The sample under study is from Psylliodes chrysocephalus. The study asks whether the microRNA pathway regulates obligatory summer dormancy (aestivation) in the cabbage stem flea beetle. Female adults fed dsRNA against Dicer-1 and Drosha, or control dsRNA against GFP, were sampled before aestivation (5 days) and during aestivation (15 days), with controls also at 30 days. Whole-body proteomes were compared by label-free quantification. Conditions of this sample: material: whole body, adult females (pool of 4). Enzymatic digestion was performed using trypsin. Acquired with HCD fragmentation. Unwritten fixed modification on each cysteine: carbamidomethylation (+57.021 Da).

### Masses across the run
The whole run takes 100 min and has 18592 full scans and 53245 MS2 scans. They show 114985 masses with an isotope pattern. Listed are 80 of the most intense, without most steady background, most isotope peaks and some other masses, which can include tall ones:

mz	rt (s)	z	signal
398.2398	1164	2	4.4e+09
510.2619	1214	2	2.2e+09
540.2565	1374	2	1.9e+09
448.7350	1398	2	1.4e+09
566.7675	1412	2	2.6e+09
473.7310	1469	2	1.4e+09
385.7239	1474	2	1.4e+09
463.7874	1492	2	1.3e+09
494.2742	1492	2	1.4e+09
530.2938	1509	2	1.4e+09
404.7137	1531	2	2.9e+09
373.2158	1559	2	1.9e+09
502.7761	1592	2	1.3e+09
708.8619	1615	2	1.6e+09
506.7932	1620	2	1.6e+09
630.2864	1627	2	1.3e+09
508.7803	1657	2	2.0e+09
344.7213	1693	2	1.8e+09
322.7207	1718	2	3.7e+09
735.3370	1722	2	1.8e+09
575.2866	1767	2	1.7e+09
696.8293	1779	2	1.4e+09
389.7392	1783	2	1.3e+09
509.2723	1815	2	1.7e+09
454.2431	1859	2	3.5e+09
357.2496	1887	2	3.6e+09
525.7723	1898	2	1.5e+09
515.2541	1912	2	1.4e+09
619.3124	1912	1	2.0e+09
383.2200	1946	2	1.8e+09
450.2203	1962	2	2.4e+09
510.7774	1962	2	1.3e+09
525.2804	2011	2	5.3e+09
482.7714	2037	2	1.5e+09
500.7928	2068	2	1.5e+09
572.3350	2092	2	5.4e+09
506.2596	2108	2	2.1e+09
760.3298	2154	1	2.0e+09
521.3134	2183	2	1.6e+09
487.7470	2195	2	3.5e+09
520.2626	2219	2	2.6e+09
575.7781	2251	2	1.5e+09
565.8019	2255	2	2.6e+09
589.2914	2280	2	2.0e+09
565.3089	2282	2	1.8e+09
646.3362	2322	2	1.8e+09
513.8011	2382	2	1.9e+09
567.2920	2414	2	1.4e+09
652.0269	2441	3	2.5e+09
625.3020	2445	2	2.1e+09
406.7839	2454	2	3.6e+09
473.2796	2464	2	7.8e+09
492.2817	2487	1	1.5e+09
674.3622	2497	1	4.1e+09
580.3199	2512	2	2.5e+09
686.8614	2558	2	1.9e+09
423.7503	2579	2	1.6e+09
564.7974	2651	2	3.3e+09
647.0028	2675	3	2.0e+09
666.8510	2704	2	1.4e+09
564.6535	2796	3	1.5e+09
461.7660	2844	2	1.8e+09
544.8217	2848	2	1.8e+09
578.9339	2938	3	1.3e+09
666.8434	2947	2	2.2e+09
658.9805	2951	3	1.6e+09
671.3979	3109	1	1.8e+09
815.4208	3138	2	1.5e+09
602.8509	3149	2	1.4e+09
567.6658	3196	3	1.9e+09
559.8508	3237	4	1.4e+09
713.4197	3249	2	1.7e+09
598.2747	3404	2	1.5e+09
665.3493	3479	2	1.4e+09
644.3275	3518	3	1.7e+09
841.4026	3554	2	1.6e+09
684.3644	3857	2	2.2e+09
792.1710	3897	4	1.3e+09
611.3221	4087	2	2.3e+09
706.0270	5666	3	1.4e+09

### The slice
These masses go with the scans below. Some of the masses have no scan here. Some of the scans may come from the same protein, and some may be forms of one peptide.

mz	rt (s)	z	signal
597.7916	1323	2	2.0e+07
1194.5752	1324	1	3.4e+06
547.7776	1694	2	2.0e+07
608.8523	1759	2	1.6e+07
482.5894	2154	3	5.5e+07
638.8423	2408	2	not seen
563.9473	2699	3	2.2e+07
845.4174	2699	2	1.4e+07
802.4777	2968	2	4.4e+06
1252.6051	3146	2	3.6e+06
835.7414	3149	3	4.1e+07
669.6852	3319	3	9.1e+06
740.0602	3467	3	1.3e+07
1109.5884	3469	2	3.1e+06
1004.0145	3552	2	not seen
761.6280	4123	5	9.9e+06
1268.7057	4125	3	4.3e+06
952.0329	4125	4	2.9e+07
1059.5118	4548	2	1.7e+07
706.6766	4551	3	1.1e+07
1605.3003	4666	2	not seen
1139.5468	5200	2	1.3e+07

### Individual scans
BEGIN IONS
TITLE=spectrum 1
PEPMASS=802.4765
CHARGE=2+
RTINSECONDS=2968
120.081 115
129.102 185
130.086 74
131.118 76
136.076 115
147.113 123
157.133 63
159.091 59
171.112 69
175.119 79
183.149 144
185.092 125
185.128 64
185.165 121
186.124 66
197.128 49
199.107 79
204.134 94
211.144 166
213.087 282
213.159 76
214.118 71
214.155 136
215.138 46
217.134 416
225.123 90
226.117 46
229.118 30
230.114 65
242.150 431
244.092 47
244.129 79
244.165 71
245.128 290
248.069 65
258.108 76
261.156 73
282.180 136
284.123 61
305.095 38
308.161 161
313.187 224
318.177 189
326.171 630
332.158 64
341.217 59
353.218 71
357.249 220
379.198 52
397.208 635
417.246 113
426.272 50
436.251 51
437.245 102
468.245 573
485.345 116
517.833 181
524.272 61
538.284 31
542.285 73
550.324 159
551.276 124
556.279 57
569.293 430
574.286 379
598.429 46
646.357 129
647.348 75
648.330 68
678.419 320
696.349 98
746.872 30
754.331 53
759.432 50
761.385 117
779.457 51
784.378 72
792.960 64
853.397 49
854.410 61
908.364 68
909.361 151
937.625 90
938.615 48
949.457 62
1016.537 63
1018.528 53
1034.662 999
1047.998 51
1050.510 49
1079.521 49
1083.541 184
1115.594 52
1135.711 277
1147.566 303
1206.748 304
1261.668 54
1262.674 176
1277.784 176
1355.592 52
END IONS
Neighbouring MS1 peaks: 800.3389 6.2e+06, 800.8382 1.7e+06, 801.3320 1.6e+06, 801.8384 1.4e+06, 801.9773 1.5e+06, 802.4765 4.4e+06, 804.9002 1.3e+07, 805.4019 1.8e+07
Peptide candidates:
1) DPLAATPPEIIKPLK via the M+1 peak - 99%
Source protein: non-specific serine/threonine protein kinase (PSYICH_LOCUS4557, A0A9P0CR31)
Assignments: 129.102 (y1-H2O), 130.086 (y1-NH3), 147.113 (y1), 157.133 (int LA-CO), 171.112 (int TP-CO), 183.149 (int PL-CO), 185.092 (a2), 185.128 (int LA), 199.107 (int TP), 211.144 (int PL), 213.087 (b2), 226.117 (int AAT-H2O), 244.129 (int AAT), 282.180 (int PLA), 308.161 (b3-H2O), 326.171 (b3), 353.218 (int PLAA), 357.249 (y3), 379.198 (b4-H2O), 397.208 (b4), 468.245 (b5), 485.345 (y4), 517.833 (y9 2+), 550.324 (int PPEII), 569.293 (b6), 598.429 (y5), 648.330 (b7-H2O), 678.419 (int PPEIIK), 1034.662 (y9), 1135.711 (y10), 1206.748 (y11), 1277.784 (y12)

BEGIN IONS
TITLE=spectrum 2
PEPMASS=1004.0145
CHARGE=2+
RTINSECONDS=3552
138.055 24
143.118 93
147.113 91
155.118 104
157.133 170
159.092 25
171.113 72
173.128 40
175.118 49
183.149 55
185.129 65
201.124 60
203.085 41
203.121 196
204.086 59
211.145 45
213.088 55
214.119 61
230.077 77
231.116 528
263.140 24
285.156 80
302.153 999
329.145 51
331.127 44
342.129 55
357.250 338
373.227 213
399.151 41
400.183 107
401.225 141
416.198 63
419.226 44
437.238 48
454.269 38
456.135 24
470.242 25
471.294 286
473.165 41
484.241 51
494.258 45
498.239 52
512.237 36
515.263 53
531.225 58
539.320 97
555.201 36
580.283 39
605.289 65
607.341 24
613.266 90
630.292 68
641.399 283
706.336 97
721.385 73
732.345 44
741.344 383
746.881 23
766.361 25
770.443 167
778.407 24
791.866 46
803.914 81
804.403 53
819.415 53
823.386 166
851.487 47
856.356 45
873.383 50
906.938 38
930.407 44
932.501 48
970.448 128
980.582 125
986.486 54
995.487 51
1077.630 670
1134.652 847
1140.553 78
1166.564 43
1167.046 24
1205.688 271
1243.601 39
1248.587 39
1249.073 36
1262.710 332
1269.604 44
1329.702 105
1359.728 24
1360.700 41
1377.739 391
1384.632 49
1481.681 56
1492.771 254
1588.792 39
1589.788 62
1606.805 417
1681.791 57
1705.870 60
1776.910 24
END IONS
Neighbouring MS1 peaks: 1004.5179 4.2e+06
Peptide candidates:
1) VMAVNDN(+0.98)GAGPPLEGINPIK - 99%
Source protein: non-specific serine/threonine protein kinase (PSYICH_LOCUS4557, A0A9P0CR31)
Assignments: 143.118 (int AV-CO), 147.113 (y1), 171.113 (int AV), 183.149 (int PL-CO), 203.085 (int MA), 203.121 (a2), 211.145 (int PL), 214.119 (int VN), 230.077 (int ND), 231.116 (b2), 285.156 (int AVN), 302.153 (b3), 329.145 (int VND), 357.250 (y3), 373.227 (a4), 400.183 (int AVND), 401.225 (b4), 416.198 (int MAVN), 437.238 (int PPLE), 454.269 (y4-NH3), 471.294 (y4), 494.258 (int PPLEG), 498.239 (b5-NH3), 515.263 (b5), 539.320 (y10 2+), 613.266 (b6-NH3), 630.292 (b6), 641.399 (y6), 746.881 (y15 2+), 770.443 (y7), 803.914 (y16 2+), 856.356 (b9-NH3), 873.383 (b9), 930.407 (b10), 980.582 (y9), 1077.630 (y10), 1134.652 (y11), 1205.688 (y12), 1262.710 (y13), 1359.728 (y14-H2O), 1360.700 (y14-NH3), 1377.739 (y14), 1492.771 (y15), 1588.792 (y16-H2O), 1589.788 (y16-NH3), 1606.805 (y16), 1705.870 (y17), 1776.910 (y18)

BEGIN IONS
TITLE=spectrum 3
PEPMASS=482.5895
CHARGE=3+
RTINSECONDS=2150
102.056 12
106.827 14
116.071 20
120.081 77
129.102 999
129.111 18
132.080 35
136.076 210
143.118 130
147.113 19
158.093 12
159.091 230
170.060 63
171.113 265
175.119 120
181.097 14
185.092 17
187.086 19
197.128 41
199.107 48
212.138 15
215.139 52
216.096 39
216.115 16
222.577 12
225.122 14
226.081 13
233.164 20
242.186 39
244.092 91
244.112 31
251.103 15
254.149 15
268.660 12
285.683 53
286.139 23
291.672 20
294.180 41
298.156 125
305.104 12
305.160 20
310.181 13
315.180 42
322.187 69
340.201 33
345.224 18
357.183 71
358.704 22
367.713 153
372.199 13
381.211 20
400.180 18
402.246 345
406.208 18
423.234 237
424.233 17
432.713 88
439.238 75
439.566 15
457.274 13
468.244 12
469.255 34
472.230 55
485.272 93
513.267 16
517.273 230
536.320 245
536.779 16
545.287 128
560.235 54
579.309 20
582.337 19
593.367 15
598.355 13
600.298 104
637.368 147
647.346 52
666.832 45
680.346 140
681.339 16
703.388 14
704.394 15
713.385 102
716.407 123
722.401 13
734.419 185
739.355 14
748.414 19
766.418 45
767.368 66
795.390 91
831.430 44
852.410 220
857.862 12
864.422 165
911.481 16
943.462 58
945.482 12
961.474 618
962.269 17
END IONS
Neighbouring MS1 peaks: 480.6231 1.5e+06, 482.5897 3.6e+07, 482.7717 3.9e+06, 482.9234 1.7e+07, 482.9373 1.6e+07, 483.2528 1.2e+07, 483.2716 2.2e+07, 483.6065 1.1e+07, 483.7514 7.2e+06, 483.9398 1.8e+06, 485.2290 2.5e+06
Peptide candidates:
1) LGWKPPSYDGGLR - 99%
Source protein: non-specific serine/threonine protein kinase (PSYICH_LOCUS4557, A0A9P0CR31)
Assignments: 136.076 (imm Y), 143.118 (a2), 158.093 (y1-NH3), 159.091 (imm W), 171.113 (b2), 175.119 (y1), 185.092 (int PS), 251.103 (int SY), 291.672 (b5 2+), 315.180 (int WK), 340.201 (b6 2+), 345.224 (y3), 402.246 (y4), 432.713 (y8 2+), 469.255 (int GWKP), 472.230 (y9-H2O 2+), 517.273 (y5), 536.779 (y10-NH3 2+), 545.287 (y10 2+), 560.235 (int PPSYD), 582.337 (b5), 666.832 (y12 2+), 748.414 (b7-H2O), 766.418 (b7), 767.368 (y7), 864.422 (y8), 911.481 (b8-H2O), 943.462 (y9-H2O), 961.474 (y9)

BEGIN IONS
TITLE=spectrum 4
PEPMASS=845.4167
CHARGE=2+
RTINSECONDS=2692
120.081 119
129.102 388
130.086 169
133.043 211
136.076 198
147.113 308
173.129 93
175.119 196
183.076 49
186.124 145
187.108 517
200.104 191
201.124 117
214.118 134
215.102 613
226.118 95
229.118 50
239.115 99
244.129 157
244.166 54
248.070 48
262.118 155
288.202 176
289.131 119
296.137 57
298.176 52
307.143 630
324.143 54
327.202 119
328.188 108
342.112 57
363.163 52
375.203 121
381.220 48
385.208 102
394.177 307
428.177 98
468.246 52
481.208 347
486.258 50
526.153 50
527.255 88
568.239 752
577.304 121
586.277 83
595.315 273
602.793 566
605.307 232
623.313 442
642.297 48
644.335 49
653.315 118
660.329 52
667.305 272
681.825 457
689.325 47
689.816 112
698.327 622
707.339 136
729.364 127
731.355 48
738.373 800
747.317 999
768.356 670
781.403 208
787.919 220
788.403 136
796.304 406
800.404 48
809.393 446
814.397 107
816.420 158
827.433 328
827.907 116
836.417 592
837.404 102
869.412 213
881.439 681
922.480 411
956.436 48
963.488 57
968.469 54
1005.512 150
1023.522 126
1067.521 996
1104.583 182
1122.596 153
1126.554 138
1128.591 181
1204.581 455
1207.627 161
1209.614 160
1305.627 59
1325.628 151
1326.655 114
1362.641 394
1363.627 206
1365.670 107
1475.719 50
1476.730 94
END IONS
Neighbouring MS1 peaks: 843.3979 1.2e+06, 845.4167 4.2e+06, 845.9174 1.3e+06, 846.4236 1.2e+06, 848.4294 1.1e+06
Peptide candidates:
1) DVLGTHWITVSSSCK - 99%
Source protein: non-specific serine/threonine protein kinase (PSYICH_LOCUS4557, A0A9P0CR31)
Assignments: 129.102 (y1-H2O), 130.086 (y1-NH3), 133.043 (imm C(cam)), 147.113 (y1), 173.129 (int TV-CO), 187.108 (a2), 201.124 (int TV), 215.102 (b2), 239.115 (int TH), 248.070 (int SC), 289.131 (y2-H2O), 296.137 (int GTH), 307.143 (y2), 324.143 (int HW), 328.188 (b3), 385.208 (b4), 394.177 (y3), 468.246 (b5-H2O), 481.208 (y4), 486.258 (b5), 568.239 (y5), 595.315 (a6), 602.793 (y10 2+), 605.307 (b11 2+), 623.313 (b6), 653.315 (y11 2+), 667.305 (y6), 681.825 (y12 2+), 729.364 (y13-H2O 2+), 738.373 (y13 2+), 768.356 (y7), 781.403 (a7), 809.393 (b7), 836.417 (precursor-H2O 2+), 881.439 (y8), 922.480 (b8), 1005.512 (b9-H2O), 1023.522 (b9), 1067.521 (y9), 1104.583 (b10-H2O), 1122.596 (b10), 1204.581 (y10), 1209.614 (b11), 1305.627 (y11), 1362.641 (y12), 1365.670 (b13-H2O), 1475.719 (y13)

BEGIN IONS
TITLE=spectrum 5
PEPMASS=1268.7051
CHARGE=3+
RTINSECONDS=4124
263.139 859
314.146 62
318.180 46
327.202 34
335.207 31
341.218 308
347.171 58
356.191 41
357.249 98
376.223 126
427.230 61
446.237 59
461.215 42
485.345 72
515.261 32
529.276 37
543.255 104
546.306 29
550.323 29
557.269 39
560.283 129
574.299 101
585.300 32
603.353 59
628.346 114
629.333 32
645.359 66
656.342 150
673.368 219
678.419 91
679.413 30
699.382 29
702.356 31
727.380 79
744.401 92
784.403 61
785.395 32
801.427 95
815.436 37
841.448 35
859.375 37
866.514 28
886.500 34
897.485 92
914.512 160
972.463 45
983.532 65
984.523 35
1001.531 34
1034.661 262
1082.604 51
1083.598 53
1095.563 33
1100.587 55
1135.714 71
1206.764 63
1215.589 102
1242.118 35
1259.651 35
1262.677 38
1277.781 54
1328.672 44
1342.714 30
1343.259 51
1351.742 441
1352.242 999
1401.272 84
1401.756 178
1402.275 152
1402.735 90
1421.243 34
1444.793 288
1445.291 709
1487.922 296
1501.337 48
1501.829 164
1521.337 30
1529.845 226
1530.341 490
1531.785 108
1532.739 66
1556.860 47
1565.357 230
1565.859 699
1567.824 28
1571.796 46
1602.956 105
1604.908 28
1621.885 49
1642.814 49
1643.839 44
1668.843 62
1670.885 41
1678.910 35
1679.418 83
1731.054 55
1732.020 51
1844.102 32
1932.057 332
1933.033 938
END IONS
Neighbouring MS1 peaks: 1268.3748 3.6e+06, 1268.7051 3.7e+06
Peptide candidates:
1) VFAQNIAGISVPSSASN(+0.98)SVEIKDPLAATPPEIIKPLK via the M+1 peak - 75%
2) VFAQNIAGISVPSSASNSVEIKDPLAATPPEIIKPLK via the M+2 peak - 15%
The 1 Da shift has two readings: isotope or deamidation.
Source protein: non-specific serine/threonine protein kinase (PSYICH_LOCUS4557, A0A9P0CR31)
Assignments (best match): 314.146 (int AQN), 318.180 (b3), 347.171 (int FAQ), 356.191 (int QNI), 357.249 (y3), 427.230 (int AQNI), 446.237 (b4), 461.215 (int FAQN), 485.345 (y4), 543.255 (b5-NH3), 550.323 (int PPEII), 560.283 (b5), 656.342 (b6-NH3), 673.368 (b6), 678.419 (int PPEIIK), 727.380 (b7-NH3), 744.401 (b7), 784.403 (b8-NH3), 801.427 (b8), 897.485 (b9-NH3), 914.512 (b9), 983.532 (b10-H2O), 984.523 (b10-NH3), 1001.531 (b10), 1034.661 (y9), 1082.604 (b11-H2O), 1083.598 (b11-NH3), 1135.714 (y10), 1206.764 (y11), 1262.677 (precursor-NH3 3+), 1277.781 (y12), 1343.259 (y26-H2O 2+), 1352.242 (y26 2+), 1401.756 (y27 2+), 1445.291 (y28 2+), 1487.922 (y14), 1501.829 (y29 2+), 1521.337 (y30-H2O 2+), 1530.341 (y30 2+), 1556.860 (y31-H2O 2+), 1565.859 (y31 2+), 1602.956 (y15), 1670.885 (y33-NH3 2+), 1679.418 (y33 2+), 1731.054 (y16), 1844.102 (y17)

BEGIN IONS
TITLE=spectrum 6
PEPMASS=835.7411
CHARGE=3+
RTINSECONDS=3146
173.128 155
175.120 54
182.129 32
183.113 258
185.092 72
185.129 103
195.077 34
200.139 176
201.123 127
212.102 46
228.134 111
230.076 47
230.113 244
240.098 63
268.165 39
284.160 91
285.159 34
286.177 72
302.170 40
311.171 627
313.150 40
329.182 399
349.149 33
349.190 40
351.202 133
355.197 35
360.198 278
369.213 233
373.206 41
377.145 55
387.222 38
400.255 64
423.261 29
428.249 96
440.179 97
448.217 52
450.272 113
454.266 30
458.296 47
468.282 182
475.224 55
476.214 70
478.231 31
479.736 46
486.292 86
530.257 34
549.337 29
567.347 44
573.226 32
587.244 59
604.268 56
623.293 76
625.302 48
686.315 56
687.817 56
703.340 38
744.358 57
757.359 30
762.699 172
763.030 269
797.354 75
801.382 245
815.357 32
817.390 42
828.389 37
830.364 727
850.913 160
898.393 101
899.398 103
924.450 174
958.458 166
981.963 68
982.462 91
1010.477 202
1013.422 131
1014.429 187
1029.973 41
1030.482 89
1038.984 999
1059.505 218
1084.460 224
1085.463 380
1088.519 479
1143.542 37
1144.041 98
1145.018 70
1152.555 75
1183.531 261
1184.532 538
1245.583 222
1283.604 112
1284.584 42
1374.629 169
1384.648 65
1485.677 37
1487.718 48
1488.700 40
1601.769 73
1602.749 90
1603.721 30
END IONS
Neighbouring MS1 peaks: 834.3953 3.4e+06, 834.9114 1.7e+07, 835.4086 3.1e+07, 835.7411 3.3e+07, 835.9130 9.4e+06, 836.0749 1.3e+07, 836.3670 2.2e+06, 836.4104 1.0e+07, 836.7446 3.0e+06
Peptide candidates:
1) VTQVGGDFVNLEWTKPEEDGGAR via the M+1 peak - 99%
Source protein: non-specific serine/threonine protein kinase (PSYICH_LOCUS4557, A0A9P0CR31)
Assignments: 173.128 (a2), 175.120 (y1), 183.113 (b2-H2O), 200.139 (int QV-CO), 201.123 (b2), 212.102 (int TQ-H2O), 228.134 (int QV), 230.076 (int GGD), 230.113 (int TQ), 311.171 (b3-H2O), 329.182 (b3), 355.197 (int KPE), 360.198 (y4), 377.145 (int GGDF), 400.255 (a4), 428.249 (b4), 475.224 (y5), 476.214 (int DFVN), 479.736 (y9 2+), 530.257 (y10 2+), 587.244 (y6-NH3), 604.268 (y6), 623.293 (y11 2+), 687.817 (y12 2+), 744.358 (y13 2+), 801.382 (y14 2+), 830.364 (y8), 850.913 (y15 2+), 924.450 (y16 2+), 958.458 (y9), 981.963 (y17 2+), 982.462 (y17 2+ M+1), 1010.477 (y18 2+), 1029.973 (y19-H2O 2+), 1030.482 (y19-H2O 2+ M+1), 1038.984 (y19 2+), 1059.505 (y10), 1088.519 (y20 2+), 1143.542 (y21-H2O 2+), 1144.041 (y21-NH3 2+), 1152.555 (y21 2+), 1245.583 (y11), 1374.629 (y12), 1487.718 (y13), 1601.769 (y14)

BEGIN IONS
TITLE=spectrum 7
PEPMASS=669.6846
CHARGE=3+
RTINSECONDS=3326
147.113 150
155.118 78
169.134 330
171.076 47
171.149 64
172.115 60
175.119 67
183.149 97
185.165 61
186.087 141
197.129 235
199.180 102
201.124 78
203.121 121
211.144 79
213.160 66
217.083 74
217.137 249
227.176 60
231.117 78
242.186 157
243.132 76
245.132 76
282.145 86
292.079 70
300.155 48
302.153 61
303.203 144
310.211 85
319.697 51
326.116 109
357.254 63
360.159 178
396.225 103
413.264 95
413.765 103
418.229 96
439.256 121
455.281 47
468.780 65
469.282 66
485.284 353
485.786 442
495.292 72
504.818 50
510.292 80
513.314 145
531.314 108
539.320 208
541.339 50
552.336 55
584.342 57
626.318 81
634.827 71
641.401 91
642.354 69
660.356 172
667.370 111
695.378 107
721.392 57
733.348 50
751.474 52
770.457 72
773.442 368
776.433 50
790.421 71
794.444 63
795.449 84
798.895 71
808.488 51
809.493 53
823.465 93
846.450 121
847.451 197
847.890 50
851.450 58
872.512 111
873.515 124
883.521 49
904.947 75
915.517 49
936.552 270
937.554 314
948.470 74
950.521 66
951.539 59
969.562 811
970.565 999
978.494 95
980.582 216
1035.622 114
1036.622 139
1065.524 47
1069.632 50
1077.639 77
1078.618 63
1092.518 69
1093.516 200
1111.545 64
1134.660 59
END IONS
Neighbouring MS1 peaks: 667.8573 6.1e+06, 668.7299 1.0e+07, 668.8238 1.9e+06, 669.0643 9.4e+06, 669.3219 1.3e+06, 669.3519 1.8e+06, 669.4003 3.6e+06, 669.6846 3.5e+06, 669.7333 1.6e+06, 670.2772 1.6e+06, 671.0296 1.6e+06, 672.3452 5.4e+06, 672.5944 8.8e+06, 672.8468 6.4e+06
Peptide candidates:
1) VMAVNDNGAGPPLEGINPIK via the M+1 peak - 85%
Source protein: non-specific serine/threonine protein kinase (PSYICH_LOCUS4557, A0A9P0CR31)
Assignments: 147.113 (y1), 203.121 (a2), 231.117 (b2), 242.186 (y2-H2O), 302.153 (b3), 357.254 (y3), 539.320 (y10 2+), 641.401 (y6), 883.521 (y8), 980.582 (y9), 1077.639 (y10), 1134.660 (y11)

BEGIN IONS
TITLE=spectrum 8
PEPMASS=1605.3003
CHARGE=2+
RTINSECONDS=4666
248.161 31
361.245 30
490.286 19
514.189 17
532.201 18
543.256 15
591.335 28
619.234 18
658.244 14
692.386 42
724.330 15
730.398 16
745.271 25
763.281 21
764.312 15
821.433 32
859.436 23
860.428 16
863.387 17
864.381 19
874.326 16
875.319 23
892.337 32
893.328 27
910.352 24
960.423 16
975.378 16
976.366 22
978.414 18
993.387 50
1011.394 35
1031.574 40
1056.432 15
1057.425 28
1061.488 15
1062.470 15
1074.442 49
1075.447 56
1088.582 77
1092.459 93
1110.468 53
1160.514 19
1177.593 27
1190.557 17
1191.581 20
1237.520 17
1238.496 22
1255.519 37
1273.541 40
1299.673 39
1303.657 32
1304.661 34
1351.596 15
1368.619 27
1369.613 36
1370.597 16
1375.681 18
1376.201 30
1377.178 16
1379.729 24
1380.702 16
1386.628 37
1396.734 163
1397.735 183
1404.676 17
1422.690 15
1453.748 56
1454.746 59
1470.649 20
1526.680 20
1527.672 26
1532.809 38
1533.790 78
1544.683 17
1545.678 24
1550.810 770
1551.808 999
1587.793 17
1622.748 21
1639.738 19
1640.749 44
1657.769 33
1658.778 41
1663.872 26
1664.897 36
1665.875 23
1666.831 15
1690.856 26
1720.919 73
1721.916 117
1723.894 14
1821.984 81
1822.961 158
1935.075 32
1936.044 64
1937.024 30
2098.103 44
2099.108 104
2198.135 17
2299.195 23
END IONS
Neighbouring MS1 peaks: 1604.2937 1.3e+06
Peptide candidates:
1) NDSGSASGSFTVYITGLPGPPNGPLETTEITK via the M+2 peak - 99%
Source protein: non-specific serine/threonine protein kinase (PSYICH_LOCUS4557, A0A9P0CR31)
Assignments: 248.161 (y2), 361.245 (y3), 490.286 (y4), 514.189 (b6-H2O), 532.201 (b6), 591.335 (y5), 619.234 (b7), 658.244 (b8-H2O), 692.386 (y6), 745.271 (b9-H2O), 763.281 (b9), 821.433 (y7), 892.337 (b10-H2O), 893.328 (b10-NH3), 910.352 (b10), 993.387 (b11-H2O), 1011.394 (b11), 1031.574 (y9), 1088.582 (y10), 1092.459 (b12-H2O), 1110.468 (b12), 1255.519 (b13-H2O), 1273.541 (b13), 1299.673 (y12), 1368.619 (b14-H2O), 1369.613 (b14-NH3), 1379.729 (y13-NH3), 1386.628 (b14), 1396.734 (y13), 1397.735 (y13 M+1), 1453.748 (y14), 1454.746 (y14 M+1), 1470.649 (b15-NH3), 1526.680 (b16-H2O), 1527.672 (b16-NH3), 1532.809 (y15-H2O), 1533.790 (y15-NH3), 1544.683 (b16), 1545.678 (b16 M+1), 1550.810 (y15), 1551.808 (y15 M+1), 1639.738 (b17-H2O), 1640.749 (b17-NH3), 1657.769 (b17), 1658.778 (b17 M+1), 1663.872 (y16), 1720.919 (y17), 1721.916 (y17 M+1), 1821.984 (y18), 1935.075 (y19), 2098.103 (y20), 2099.108 (y20 M+1)

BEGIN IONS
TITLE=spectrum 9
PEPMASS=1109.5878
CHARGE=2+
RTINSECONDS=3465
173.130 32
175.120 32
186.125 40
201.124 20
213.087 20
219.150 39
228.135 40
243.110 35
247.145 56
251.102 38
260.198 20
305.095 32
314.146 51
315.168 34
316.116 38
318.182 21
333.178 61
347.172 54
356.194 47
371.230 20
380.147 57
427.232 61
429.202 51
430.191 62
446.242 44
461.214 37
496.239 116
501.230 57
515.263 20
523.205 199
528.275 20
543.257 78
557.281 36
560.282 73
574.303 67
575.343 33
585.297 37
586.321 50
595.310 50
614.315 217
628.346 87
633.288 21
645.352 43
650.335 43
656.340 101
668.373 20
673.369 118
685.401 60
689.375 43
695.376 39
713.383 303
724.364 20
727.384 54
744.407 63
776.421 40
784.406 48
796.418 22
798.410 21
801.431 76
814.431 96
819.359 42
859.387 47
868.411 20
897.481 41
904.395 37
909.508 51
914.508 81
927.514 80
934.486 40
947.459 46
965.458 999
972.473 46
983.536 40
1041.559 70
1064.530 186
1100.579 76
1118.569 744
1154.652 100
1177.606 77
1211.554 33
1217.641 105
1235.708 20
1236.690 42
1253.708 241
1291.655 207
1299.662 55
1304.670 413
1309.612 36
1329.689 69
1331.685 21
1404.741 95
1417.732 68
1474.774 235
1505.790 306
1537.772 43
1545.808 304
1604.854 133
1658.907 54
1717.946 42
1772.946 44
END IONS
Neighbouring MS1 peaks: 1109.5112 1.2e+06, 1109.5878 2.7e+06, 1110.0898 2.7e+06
Peptide candidates:
1) VFAQNIAGISVPSSASNSVEIK - 99%
Source protein: non-specific serine/threonine protein kinase (PSYICH_LOCUS4557, A0A9P0CR31)
Assignments: 219.150 (a2), 247.145 (b2), 260.198 (y2), 314.146 (int AQN), 318.182 (b3), 347.172 (int FAQ), 356.194 (int QNI), 371.230 (y3-H2O), 427.232 (int AQNI), 446.242 (b4), 461.214 (int FAQN), 543.257 (b5-NH3), 560.282 (b5), 575.343 (y5), 656.340 (b6-NH3), 673.369 (b6), 689.375 (y6), 727.384 (b7-NH3), 744.407 (b7), 776.421 (y7), 784.406 (b8-NH3), 801.431 (b8), 897.481 (b9-NH3), 914.508 (b9), 934.486 (y9), 983.536 (b10-H2O), 1100.579 (precursor-H2O 2+), 1118.569 (y11), 1217.641 (y12), 1304.670 (y13), 1417.732 (y14), 1474.774 (y15), 1545.808 (y16), 1658.907 (y17), 1772.946 (y18)
Probably mixed in: GKEDALVTLNLVPGSEVYGEK/2 at m/z 1109.58, with 186.125 (b2), 315.168 (b3), 333.178 (y3), 496.239 (y4), 501.230 (b5), 595.310 (y5), 614.315 (b6), 713.383 (b7), 814.431 (b8), 868.411 (y8), 927.514 (b9), 965.458 (y9), 1041.559 (b10), 1064.530 (y10), 1154.652 (b11), 1177.606 (y11), 1253.708 (b12), 1291.655 (y12), 1404.741 (y13), 1505.790 (y14), 1604.854 (y15), 1717.946 (y16)

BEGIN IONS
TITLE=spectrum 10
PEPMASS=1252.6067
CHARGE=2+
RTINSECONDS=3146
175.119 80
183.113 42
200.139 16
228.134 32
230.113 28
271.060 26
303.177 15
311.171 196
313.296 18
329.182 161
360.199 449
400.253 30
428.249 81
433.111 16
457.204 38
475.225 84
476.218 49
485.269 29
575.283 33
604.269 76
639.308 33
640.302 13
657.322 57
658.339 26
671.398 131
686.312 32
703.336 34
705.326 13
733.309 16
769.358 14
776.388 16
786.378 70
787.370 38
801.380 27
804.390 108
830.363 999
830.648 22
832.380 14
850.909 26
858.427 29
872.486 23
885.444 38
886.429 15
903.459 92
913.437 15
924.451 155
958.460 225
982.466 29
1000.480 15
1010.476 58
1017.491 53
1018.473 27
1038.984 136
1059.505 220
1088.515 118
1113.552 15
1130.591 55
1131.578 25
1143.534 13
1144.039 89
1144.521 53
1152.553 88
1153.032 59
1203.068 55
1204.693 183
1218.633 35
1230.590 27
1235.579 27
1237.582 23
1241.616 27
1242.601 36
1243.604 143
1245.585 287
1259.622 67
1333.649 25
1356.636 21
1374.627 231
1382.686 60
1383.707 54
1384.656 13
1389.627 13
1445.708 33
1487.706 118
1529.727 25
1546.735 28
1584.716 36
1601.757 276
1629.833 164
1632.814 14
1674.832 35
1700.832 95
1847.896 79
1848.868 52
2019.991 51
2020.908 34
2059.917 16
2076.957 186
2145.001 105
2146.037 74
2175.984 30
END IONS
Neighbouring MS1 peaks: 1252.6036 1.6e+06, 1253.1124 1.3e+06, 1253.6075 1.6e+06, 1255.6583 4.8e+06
Peptide candidates:
1) VTQVGGDFVNLEWTKPEEDGGAR - 99%
Source protein: non-specific serine/threonine protein kinase (PSYICH_LOCUS4557, A0A9P0CR31)
Assignments: 175.119 (y1), 183.113 (b2-H2O), 200.139 (int QV-CO), 228.134 (int QV), 230.113 (int TQ), 303.177 (y3), 311.171 (b3-H2O), 329.182 (b3), 360.199 (y4), 400.253 (a4), 428.249 (b4), 475.225 (y5), 485.269 (b5), 604.269 (y6), 639.308 (b7-H2O), 640.302 (b7-NH3), 657.322 (b7), 733.309 (y7), 776.388 (a8), 786.378 (b8-H2O), 787.370 (b8-NH3), 801.380 (y14 2+), 804.390 (b8), 830.363 (y8), 850.909 (y15 2+), 885.444 (b9-H2O), 886.429 (b9-NH3), 903.459 (b9), 924.451 (y16 2+), 958.460 (y9), 1000.480 (b10-NH3), 1010.476 (y18 2+), 1017.491 (b10), 1038.984 (y19 2+), 1059.505 (y10), 1088.515 (y20 2+), 1113.552 (b11-NH3), 1130.591 (b11), 1143.534 (y21-H2O 2+), 1144.039 (y21-NH3 2+), 1152.553 (y21 2+), 1203.068 (y22 2+), 1241.616 (b12-H2O), 1242.601 (b12-NH3), 1243.604 (precursor-H2O 2+), 1245.585 (y11), 1259.622 (b12), 1356.636 (y12-H2O), 1374.627 (y12), 1445.708 (b13), 1487.706 (y13), 1529.727 (b14-NH3), 1546.735 (b14), 1584.716 (y14-NH3), 1601.757 (y14), 1674.832 (b15), 1700.832 (y15), 1847.896 (y16), 2059.917 (y19-NH3), 2076.957 (y19), 2145.001 (b19)

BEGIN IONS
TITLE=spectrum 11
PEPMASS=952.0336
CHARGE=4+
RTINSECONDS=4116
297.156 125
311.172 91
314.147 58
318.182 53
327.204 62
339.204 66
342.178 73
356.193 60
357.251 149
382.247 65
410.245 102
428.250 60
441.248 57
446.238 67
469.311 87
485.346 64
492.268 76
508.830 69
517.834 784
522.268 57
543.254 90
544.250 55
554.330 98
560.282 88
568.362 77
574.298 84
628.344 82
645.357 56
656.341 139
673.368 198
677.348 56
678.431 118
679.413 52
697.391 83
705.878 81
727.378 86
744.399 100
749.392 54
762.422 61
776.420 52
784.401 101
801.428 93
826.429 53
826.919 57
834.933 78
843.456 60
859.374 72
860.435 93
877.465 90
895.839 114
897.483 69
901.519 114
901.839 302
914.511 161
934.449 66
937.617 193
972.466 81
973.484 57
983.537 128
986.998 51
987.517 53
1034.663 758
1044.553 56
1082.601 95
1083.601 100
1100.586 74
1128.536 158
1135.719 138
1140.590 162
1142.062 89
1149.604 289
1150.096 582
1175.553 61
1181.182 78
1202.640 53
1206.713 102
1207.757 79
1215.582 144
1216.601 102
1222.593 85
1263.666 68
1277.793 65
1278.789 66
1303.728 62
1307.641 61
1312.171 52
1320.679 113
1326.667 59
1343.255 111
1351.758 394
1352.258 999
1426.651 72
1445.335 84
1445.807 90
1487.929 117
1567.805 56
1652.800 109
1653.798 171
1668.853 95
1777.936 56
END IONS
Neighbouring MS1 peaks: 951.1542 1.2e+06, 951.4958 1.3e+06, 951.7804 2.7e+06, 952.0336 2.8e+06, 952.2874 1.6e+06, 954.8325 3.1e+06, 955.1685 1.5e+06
Peptide candidates:
1) VFAQNIAGISVPSSASNSVEIKDPLAATPPEIIKPLK via the M+3 peak - 85%
2) VFAQNIAGISVPSSASN(+0.98)SVEIKDPLAATPPEIIKPLK via the M+2 peak - 5%
The 1 Da shift has two readings: isotope or deamidation.
Source protein: non-specific serine/threonine protein kinase (PSYICH_LOCUS4557, A0A9P0CR31)
Assignments (best match): 314.147 (int AQN), 318.182 (b3), 356.193 (int QNI), 357.251 (y3), 446.238 (b4), 469.311 (y8 2+), 485.346 (y4), 508.830 (y9-H2O 2+), 517.834 (y9 2+), 543.254 (b5-NH3), 560.282 (b5), 568.362 (y10 2+), 656.341 (b6-NH3), 673.368 (b6), 727.378 (b7-NH3), 744.399 (b7), 784.401 (b8-NH3), 801.428 (b8), 897.483 (b9-NH3), 901.519 (y26 3+), 914.511 (b9), 937.617 (y8), 983.537 (b10-H2O), 1034.663 (y9), 1082.601 (b11-H2O), 1083.601 (b11-NH3), 1100.586 (b22 2+), 1135.719 (y10), 1149.604 (b23-NH3 2+), 1150.096 (b23-NH3 2+ M+1), 1277.793 (y12), 1278.789 (y12 M+1), 1343.255 (y26-NH3 2+), 1351.758 (y26 2+), 1352.258 (y26 2+ M+1), 1487.929 (y14)

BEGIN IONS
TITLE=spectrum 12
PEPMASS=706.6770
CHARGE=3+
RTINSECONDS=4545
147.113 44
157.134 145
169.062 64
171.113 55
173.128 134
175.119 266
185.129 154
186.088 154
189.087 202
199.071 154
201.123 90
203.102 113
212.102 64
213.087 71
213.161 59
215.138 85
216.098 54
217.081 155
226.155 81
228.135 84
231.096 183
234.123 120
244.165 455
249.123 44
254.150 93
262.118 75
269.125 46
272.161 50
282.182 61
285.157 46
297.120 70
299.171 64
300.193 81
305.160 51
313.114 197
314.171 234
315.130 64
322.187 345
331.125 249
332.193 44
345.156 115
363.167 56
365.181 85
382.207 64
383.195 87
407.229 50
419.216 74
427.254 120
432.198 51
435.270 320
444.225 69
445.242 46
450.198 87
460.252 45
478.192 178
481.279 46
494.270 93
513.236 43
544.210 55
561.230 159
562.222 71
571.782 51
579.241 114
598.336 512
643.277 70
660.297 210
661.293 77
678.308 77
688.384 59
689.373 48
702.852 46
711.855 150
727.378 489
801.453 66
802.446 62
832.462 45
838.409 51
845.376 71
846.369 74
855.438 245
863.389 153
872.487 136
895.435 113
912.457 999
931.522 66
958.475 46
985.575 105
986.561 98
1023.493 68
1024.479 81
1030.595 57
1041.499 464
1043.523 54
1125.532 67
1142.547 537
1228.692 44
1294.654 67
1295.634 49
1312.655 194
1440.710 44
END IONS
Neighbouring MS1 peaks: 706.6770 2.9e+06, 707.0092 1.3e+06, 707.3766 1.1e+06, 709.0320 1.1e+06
Peptide candidates:
1) DTNFTVQGLTEGQEYLFR - 99%
Source protein: non-specific serine/threonine protein kinase (PSYICH_LOCUS4557, A0A9P0CR31)
Assignments: 171.113 (int GL), 173.128 (int TV-CO), 175.119 (y1), 186.088 (int QG), 189.087 (a2), 199.071 (b2-H2O), 201.123 (int TV), 203.102 (int TE-CO), 213.087 (int TE-H2O), 215.138 (int LT), 216.098 (int TN), 217.081 (b2), 228.135 (int VQ), 231.096 (int TE), 234.123 (int NF-CO), 249.123 (int FT), 254.150 (int GLT-H2O), 262.118 (int NF), 272.161 (int GLT), 285.157 (int VQG), 297.120 (int EGQ-H2O), 299.171 (int QGL), 305.160 (y2-NH3), 313.114 (b3-H2O), 315.130 (int EGQ), 322.187 (y2), 331.125 (b3), 345.156 (int TNF-H2O), 363.167 (int TNF), 419.216 (y6-H2O 2+), 435.270 (y3), 450.198 (a4), 478.192 (b4), 561.230 (b5-H2O), 571.782 (y9 2+), 579.241 (b5), 598.336 (y4), 660.297 (b6-H2O), 678.308 (b6), 711.855 (y12-H2O 2+), 727.378 (y5), 838.409 (y6-NH3), 845.376 (b8-H2O), 846.369 (b8-NH3), 855.438 (y6), 863.389 (b8), 895.435 (y7-NH3), 912.457 (y7), 1023.493 (y8-H2O), 1024.479 (y8-NH3), 1041.499 (y8), 1142.547 (y9), 1295.634 (y11-NH3), 1312.655 (y11), 1440.710 (y12)

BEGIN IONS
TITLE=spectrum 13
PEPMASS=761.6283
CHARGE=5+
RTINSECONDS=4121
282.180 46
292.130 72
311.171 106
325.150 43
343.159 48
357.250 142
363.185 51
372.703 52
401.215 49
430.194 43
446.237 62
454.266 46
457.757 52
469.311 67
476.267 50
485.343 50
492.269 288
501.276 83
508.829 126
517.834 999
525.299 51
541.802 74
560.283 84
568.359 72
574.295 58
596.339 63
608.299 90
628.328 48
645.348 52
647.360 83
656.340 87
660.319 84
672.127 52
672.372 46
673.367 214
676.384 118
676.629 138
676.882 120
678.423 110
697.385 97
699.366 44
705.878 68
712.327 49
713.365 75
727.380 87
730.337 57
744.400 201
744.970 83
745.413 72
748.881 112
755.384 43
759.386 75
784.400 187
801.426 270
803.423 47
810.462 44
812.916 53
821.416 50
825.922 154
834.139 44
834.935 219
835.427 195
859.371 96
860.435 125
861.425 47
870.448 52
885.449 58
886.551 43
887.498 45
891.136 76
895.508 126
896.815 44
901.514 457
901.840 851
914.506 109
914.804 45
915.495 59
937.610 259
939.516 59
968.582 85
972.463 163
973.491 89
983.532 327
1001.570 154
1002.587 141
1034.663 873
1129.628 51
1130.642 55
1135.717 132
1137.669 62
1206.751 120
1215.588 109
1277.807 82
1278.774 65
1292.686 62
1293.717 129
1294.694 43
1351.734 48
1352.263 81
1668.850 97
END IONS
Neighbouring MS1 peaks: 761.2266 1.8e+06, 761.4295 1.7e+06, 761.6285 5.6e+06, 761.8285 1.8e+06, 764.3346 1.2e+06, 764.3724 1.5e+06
Peptide candidates:
1) VFAQNIAGISVPSSASNSVEIKDPLAATPPEIIKPLK via the M+2 peak - 85%
Source protein: non-specific serine/threonine protein kinase (PSYICH_LOCUS4557, A0A9P0CR31)
Assignments: 282.180 (int PLA), 343.159 (int PSSA), 357.250 (y3), 430.194 (int NSVE), 446.237 (b4), 454.266 (int IKDP), 469.311 (y8 2+), 485.343 (y4), 508.829 (y9-H2O 2+), 517.834 (y9 2+), 560.283 (b5), 568.359 (y10 2+), 656.340 (b6-NH3), 673.367 (b6), 678.423 (int PPEIIK), 727.380 (b7-NH3), 744.400 (b7), 784.400 (b8-NH3), 801.426 (b8), 901.514 (y26 3+), 914.506 (b9), 937.610 (y8), 983.532 (b10-H2O), 1034.663 (y9), 1135.717 (y10), 1206.751 (y11), 1277.807 (y12), 1294.694 (y25-NH3 2+), 1351.734 (y26 2+)

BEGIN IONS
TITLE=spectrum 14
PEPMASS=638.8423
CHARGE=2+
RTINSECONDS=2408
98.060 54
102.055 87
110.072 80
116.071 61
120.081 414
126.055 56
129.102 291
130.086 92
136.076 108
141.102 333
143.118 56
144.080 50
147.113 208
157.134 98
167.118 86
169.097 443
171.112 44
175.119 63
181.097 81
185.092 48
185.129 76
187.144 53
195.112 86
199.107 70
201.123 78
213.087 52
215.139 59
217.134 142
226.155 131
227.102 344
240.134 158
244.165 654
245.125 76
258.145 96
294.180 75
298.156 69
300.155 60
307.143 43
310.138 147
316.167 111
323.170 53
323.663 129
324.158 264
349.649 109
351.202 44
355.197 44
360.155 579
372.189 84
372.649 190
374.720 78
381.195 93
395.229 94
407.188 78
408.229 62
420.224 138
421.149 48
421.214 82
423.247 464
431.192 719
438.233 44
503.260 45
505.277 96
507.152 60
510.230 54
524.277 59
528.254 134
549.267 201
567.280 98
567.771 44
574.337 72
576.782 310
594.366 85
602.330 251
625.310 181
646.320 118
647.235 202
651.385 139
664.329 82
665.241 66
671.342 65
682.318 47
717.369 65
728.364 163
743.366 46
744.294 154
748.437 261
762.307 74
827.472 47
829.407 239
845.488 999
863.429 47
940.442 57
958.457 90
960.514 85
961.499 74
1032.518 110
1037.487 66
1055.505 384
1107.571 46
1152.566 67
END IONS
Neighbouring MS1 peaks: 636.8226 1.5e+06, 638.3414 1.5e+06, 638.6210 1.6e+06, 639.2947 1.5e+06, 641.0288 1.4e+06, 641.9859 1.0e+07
Peptide candidates:
1) APFDPPGPPGVPK via the M+1 peak - 99%
Source protein: non-specific serine/threonine protein kinase (PSYICH_LOCUS4557, A0A9P0CR31)
Assignments: 120.081 (imm F), 129.102 (y1-H2O), 130.086 (y1-NH3), 141.102 (a2), 147.113 (y1), 167.118 (int PP-CO), 169.097 (b2), 185.092 (int DP-CO), 195.112 (int PP), 213.087 (int DP), 226.155 (y2-H2O), 244.165 (y2), 298.156 (b3-H2O), 310.138 (int DPP), 316.167 (b3), 351.202 (int PPGV), 360.155 (int PFD), 374.720 (y8 2+), 423.247 (y9 2+), 431.192 (b4), 503.260 (int PPGPPG), 505.277 (int PGPPGV), 510.230 (b5-H2O), 528.254 (b5), 594.366 (y6), 651.385 (y7), 682.318 (b7), 748.437 (y8), 845.488 (y9), 960.514 (y10), 1032.518 (b11), 1107.571 (y11)

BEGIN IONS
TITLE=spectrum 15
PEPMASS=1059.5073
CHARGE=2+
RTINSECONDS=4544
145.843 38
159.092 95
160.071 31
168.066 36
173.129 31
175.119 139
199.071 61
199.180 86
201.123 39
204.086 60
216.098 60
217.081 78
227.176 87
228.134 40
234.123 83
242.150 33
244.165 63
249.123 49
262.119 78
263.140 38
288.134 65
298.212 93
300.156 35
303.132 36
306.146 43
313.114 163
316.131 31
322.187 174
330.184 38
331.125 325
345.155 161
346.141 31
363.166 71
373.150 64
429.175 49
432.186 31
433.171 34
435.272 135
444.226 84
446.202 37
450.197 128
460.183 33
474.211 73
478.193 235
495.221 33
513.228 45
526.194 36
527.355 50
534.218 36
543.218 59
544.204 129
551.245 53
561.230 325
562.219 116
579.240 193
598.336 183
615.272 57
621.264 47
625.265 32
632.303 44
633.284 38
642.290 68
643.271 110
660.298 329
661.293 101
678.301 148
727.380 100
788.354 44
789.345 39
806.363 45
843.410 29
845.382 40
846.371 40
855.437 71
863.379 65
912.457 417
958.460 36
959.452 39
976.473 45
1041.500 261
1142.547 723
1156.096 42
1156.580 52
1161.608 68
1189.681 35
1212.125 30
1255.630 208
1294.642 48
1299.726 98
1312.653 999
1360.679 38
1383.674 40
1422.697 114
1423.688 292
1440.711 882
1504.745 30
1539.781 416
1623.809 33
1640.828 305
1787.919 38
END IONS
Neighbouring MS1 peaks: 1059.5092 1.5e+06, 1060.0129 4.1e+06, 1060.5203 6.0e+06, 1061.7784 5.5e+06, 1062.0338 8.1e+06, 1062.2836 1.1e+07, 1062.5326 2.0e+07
The same neutral mass as scan 12, at another charge and at about the same time. Shared peaks include that scan's y4, y5, y6, y7, y8, y9, y11 and y12.
Peptide candidates:
1) DTNFTVQGLTEGQEYLFR - 99%
Source protein: non-specific serine/threonine protein kinase (PSYICH_LOCUS4557, A0A9P0CR31)
Assignments: 173.129 (int TV-CO), 175.119 (y1), 199.071 (b2-H2O), 201.123 (int TV), 216.098 (int TN), 217.081 (b2), 228.134 (int VQ), 234.123 (int NF-CO), 249.123 (int FT), 262.119 (int NF), 303.132 (a3), 313.114 (b3-H2O), 322.187 (y2), 331.125 (b3), 345.155 (int TNF-H2O), 363.166 (int TNF), 435.272 (y3), 450.197 (a4), 460.183 (b4-H2O), 478.193 (b4), 551.245 (a5), 561.230 (b5-H2O), 562.219 (b5-NH3), 579.240 (b5), 598.336 (y4), 660.298 (b6-H2O), 727.380 (y5), 788.354 (b7-H2O), 789.345 (b7-NH3), 806.363 (b7), 845.382 (b8-H2O), 846.371 (b8-NH3), 855.437 (y6), 912.457 (y7), 958.460 (b9-H2O), 959.452 (b9-NH3), 976.473 (b9), 1041.500 (y8), 1142.547 (y9), 1255.630 (y10), 1294.642 (y11-H2O), 1312.653 (y11), 1422.697 (y12-H2O), 1423.688 (y12-NH3), 1440.711 (y12), 1539.781 (y13), 1623.809 (y14-NH3), 1640.828 (y14)

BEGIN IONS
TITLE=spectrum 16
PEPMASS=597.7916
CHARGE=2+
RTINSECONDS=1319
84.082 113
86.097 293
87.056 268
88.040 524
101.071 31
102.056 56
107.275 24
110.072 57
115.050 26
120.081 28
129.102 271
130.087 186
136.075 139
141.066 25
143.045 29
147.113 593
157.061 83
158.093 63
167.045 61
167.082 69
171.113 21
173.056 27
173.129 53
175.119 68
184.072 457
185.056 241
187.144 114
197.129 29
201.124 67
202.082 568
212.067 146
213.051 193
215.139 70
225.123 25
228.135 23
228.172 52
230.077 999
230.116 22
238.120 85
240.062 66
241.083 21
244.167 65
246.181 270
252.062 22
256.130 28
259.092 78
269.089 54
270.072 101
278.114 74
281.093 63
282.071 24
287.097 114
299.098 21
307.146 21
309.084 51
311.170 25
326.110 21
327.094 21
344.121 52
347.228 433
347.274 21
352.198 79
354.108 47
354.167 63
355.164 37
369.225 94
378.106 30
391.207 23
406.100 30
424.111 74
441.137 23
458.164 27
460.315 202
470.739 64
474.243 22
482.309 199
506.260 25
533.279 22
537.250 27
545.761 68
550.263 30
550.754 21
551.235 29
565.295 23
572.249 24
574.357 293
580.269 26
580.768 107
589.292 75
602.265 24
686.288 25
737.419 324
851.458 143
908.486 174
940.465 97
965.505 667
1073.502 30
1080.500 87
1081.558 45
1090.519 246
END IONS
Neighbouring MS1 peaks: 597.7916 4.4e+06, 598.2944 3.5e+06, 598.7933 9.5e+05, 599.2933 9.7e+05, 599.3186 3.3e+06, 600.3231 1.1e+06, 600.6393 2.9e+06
Peptide candidates:
1) NDGGNYNLTVK - 99%
Source protein: non-specific serine/threonine protein kinase (PSYICH_LOCUS4557, A0A9P0CR31)
Assignments: 84.082 (imm K-NH3), 86.097 (imm L/I), 87.056 (a1), 88.040 (imm D), 115.050 (int GG), 129.102 (y1-H2O), 130.087 (y1-NH3), 136.075 (imm Y), 147.113 (y1), 173.056 (int DG), 173.129 (int TV-CO), 187.144 (int LT-CO), 197.129 (int LT-H2O), 201.124 (int TV), 202.082 (a2), 212.067 (b2-H2O), 213.051 (b2-NH3), 215.139 (int LT), 228.135 (int NL), 228.172 (y2-H2O), 230.077 (b2), 246.181 (y2), 269.089 (b3-H2O), 270.072 (b3-NH3), 278.114 (int NY), 287.097 (b3), 326.110 (b4-H2O), 327.094 (b4-NH3), 344.121 (b4), 347.228 (y3), 441.137 (b5-NH3), 458.164 (b5), 460.315 (y4), 574.357 (y5), 737.419 (y6), 851.458 (y7), 908.486 (y8), 965.505 (y9)

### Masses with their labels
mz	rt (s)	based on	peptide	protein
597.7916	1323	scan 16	NDGGNYNLTVK	non-specific serine/threonine protein kinase (A0A9P0CR31)
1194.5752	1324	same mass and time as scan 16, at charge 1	NDGGNYNLTVK	non-specific serine/threonine protein kinase (A0A9P0CR31)
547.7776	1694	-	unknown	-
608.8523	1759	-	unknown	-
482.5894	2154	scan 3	LGWKPPSYDGGLR	non-specific serine/threonine protein kinase (A0A9P0CR31)
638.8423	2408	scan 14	APFDPPGPPGVPK via the M+1 peak	non-specific serine/threonine protein kinase (A0A9P0CR31)
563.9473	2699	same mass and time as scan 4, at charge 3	DVLGTHWITVSSSCK	non-specific serine/threonine protein kinase (A0A9P0CR31)
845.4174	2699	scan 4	DVLGTHWITVSSSCK	non-specific serine/threonine protein kinase (A0A9P0CR31)
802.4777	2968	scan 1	DPLAATPPEIIKPLK via the M+1 peak	non-specific serine/threonine protein kinase (A0A9P0CR31)
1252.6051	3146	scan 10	VTQVGGDFVNLEWTKPEEDGGAR	non-specific serine/threonine protein kinase (A0A9P0CR31)
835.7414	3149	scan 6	VTQVGGDFVNLEWTKPEEDGGAR via the M+1 peak	non-specific serine/threonine protein kinase (A0A9P0CR31)
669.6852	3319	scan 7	VMAVNDNGAGPPLEGINPIK via the M+1 peak	non-specific serine/threonine protein kinase (A0A9P0CR31)
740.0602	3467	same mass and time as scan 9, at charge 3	VFAQNIAGISVPSSASNSVEIK	non-specific serine/threonine protein kinase (A0A9P0CR31)
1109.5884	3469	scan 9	VFAQNIAGISVPSSASNSVEIK	non-specific serine/threonine protein kinase (A0A9P0CR31)
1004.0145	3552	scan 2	VMAVNDN(+0.98)GAGPPLEGINPIK	non-specific serine/threonine protein kinase (A0A9P0CR31)
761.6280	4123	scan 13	VFAQNIAGISVPSSASNSVEIKDPLAATPPEIIKPLK via the M+2 peak	non-specific serine/threonine protein kinase (A0A9P0CR31)
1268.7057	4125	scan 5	VFAQNIAGISVPSSASN(+0.98)SVEIKDPLAATPPEIIKPLK via the M+1 peak (uncertain)	non-specific serine/threonine protein kinase (A0A9P0CR31)
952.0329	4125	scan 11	VFAQNIAGISVPSSASNSVEIKDPLAATPPEIIKPLK via the M+3 peak	non-specific serine/threonine protein kinase (A0A9P0CR31)
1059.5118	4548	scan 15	DTNFTVQGLTEGQEYLFR	non-specific serine/threonine protein kinase (A0A9P0CR31)
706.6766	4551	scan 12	DTNFTVQGLTEGQEYLFR	non-specific serine/threonine protein kinase (A0A9P0CR31)
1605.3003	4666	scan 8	NDSGSASGSFTVYITGLPGPPNGPLETTEITK via the M+2 peak	non-specific serine/threonine protein kinase (A0A9P0CR31)
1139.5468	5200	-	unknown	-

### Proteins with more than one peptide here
- Scans 1, 2, 3, 4, 5, 6, 7, 8, 9, 10, 11, 12, 13, 14, 15 and 16: 11 peptides of non-specific serine/threonine protein kinase (PSYICH_LOCUS4557, A0A9P0CR31). These scans cover residues 7371-7413, 7418-7430, 7440-7492, 7495-7530 and 7574-7610 of its 8904 residues.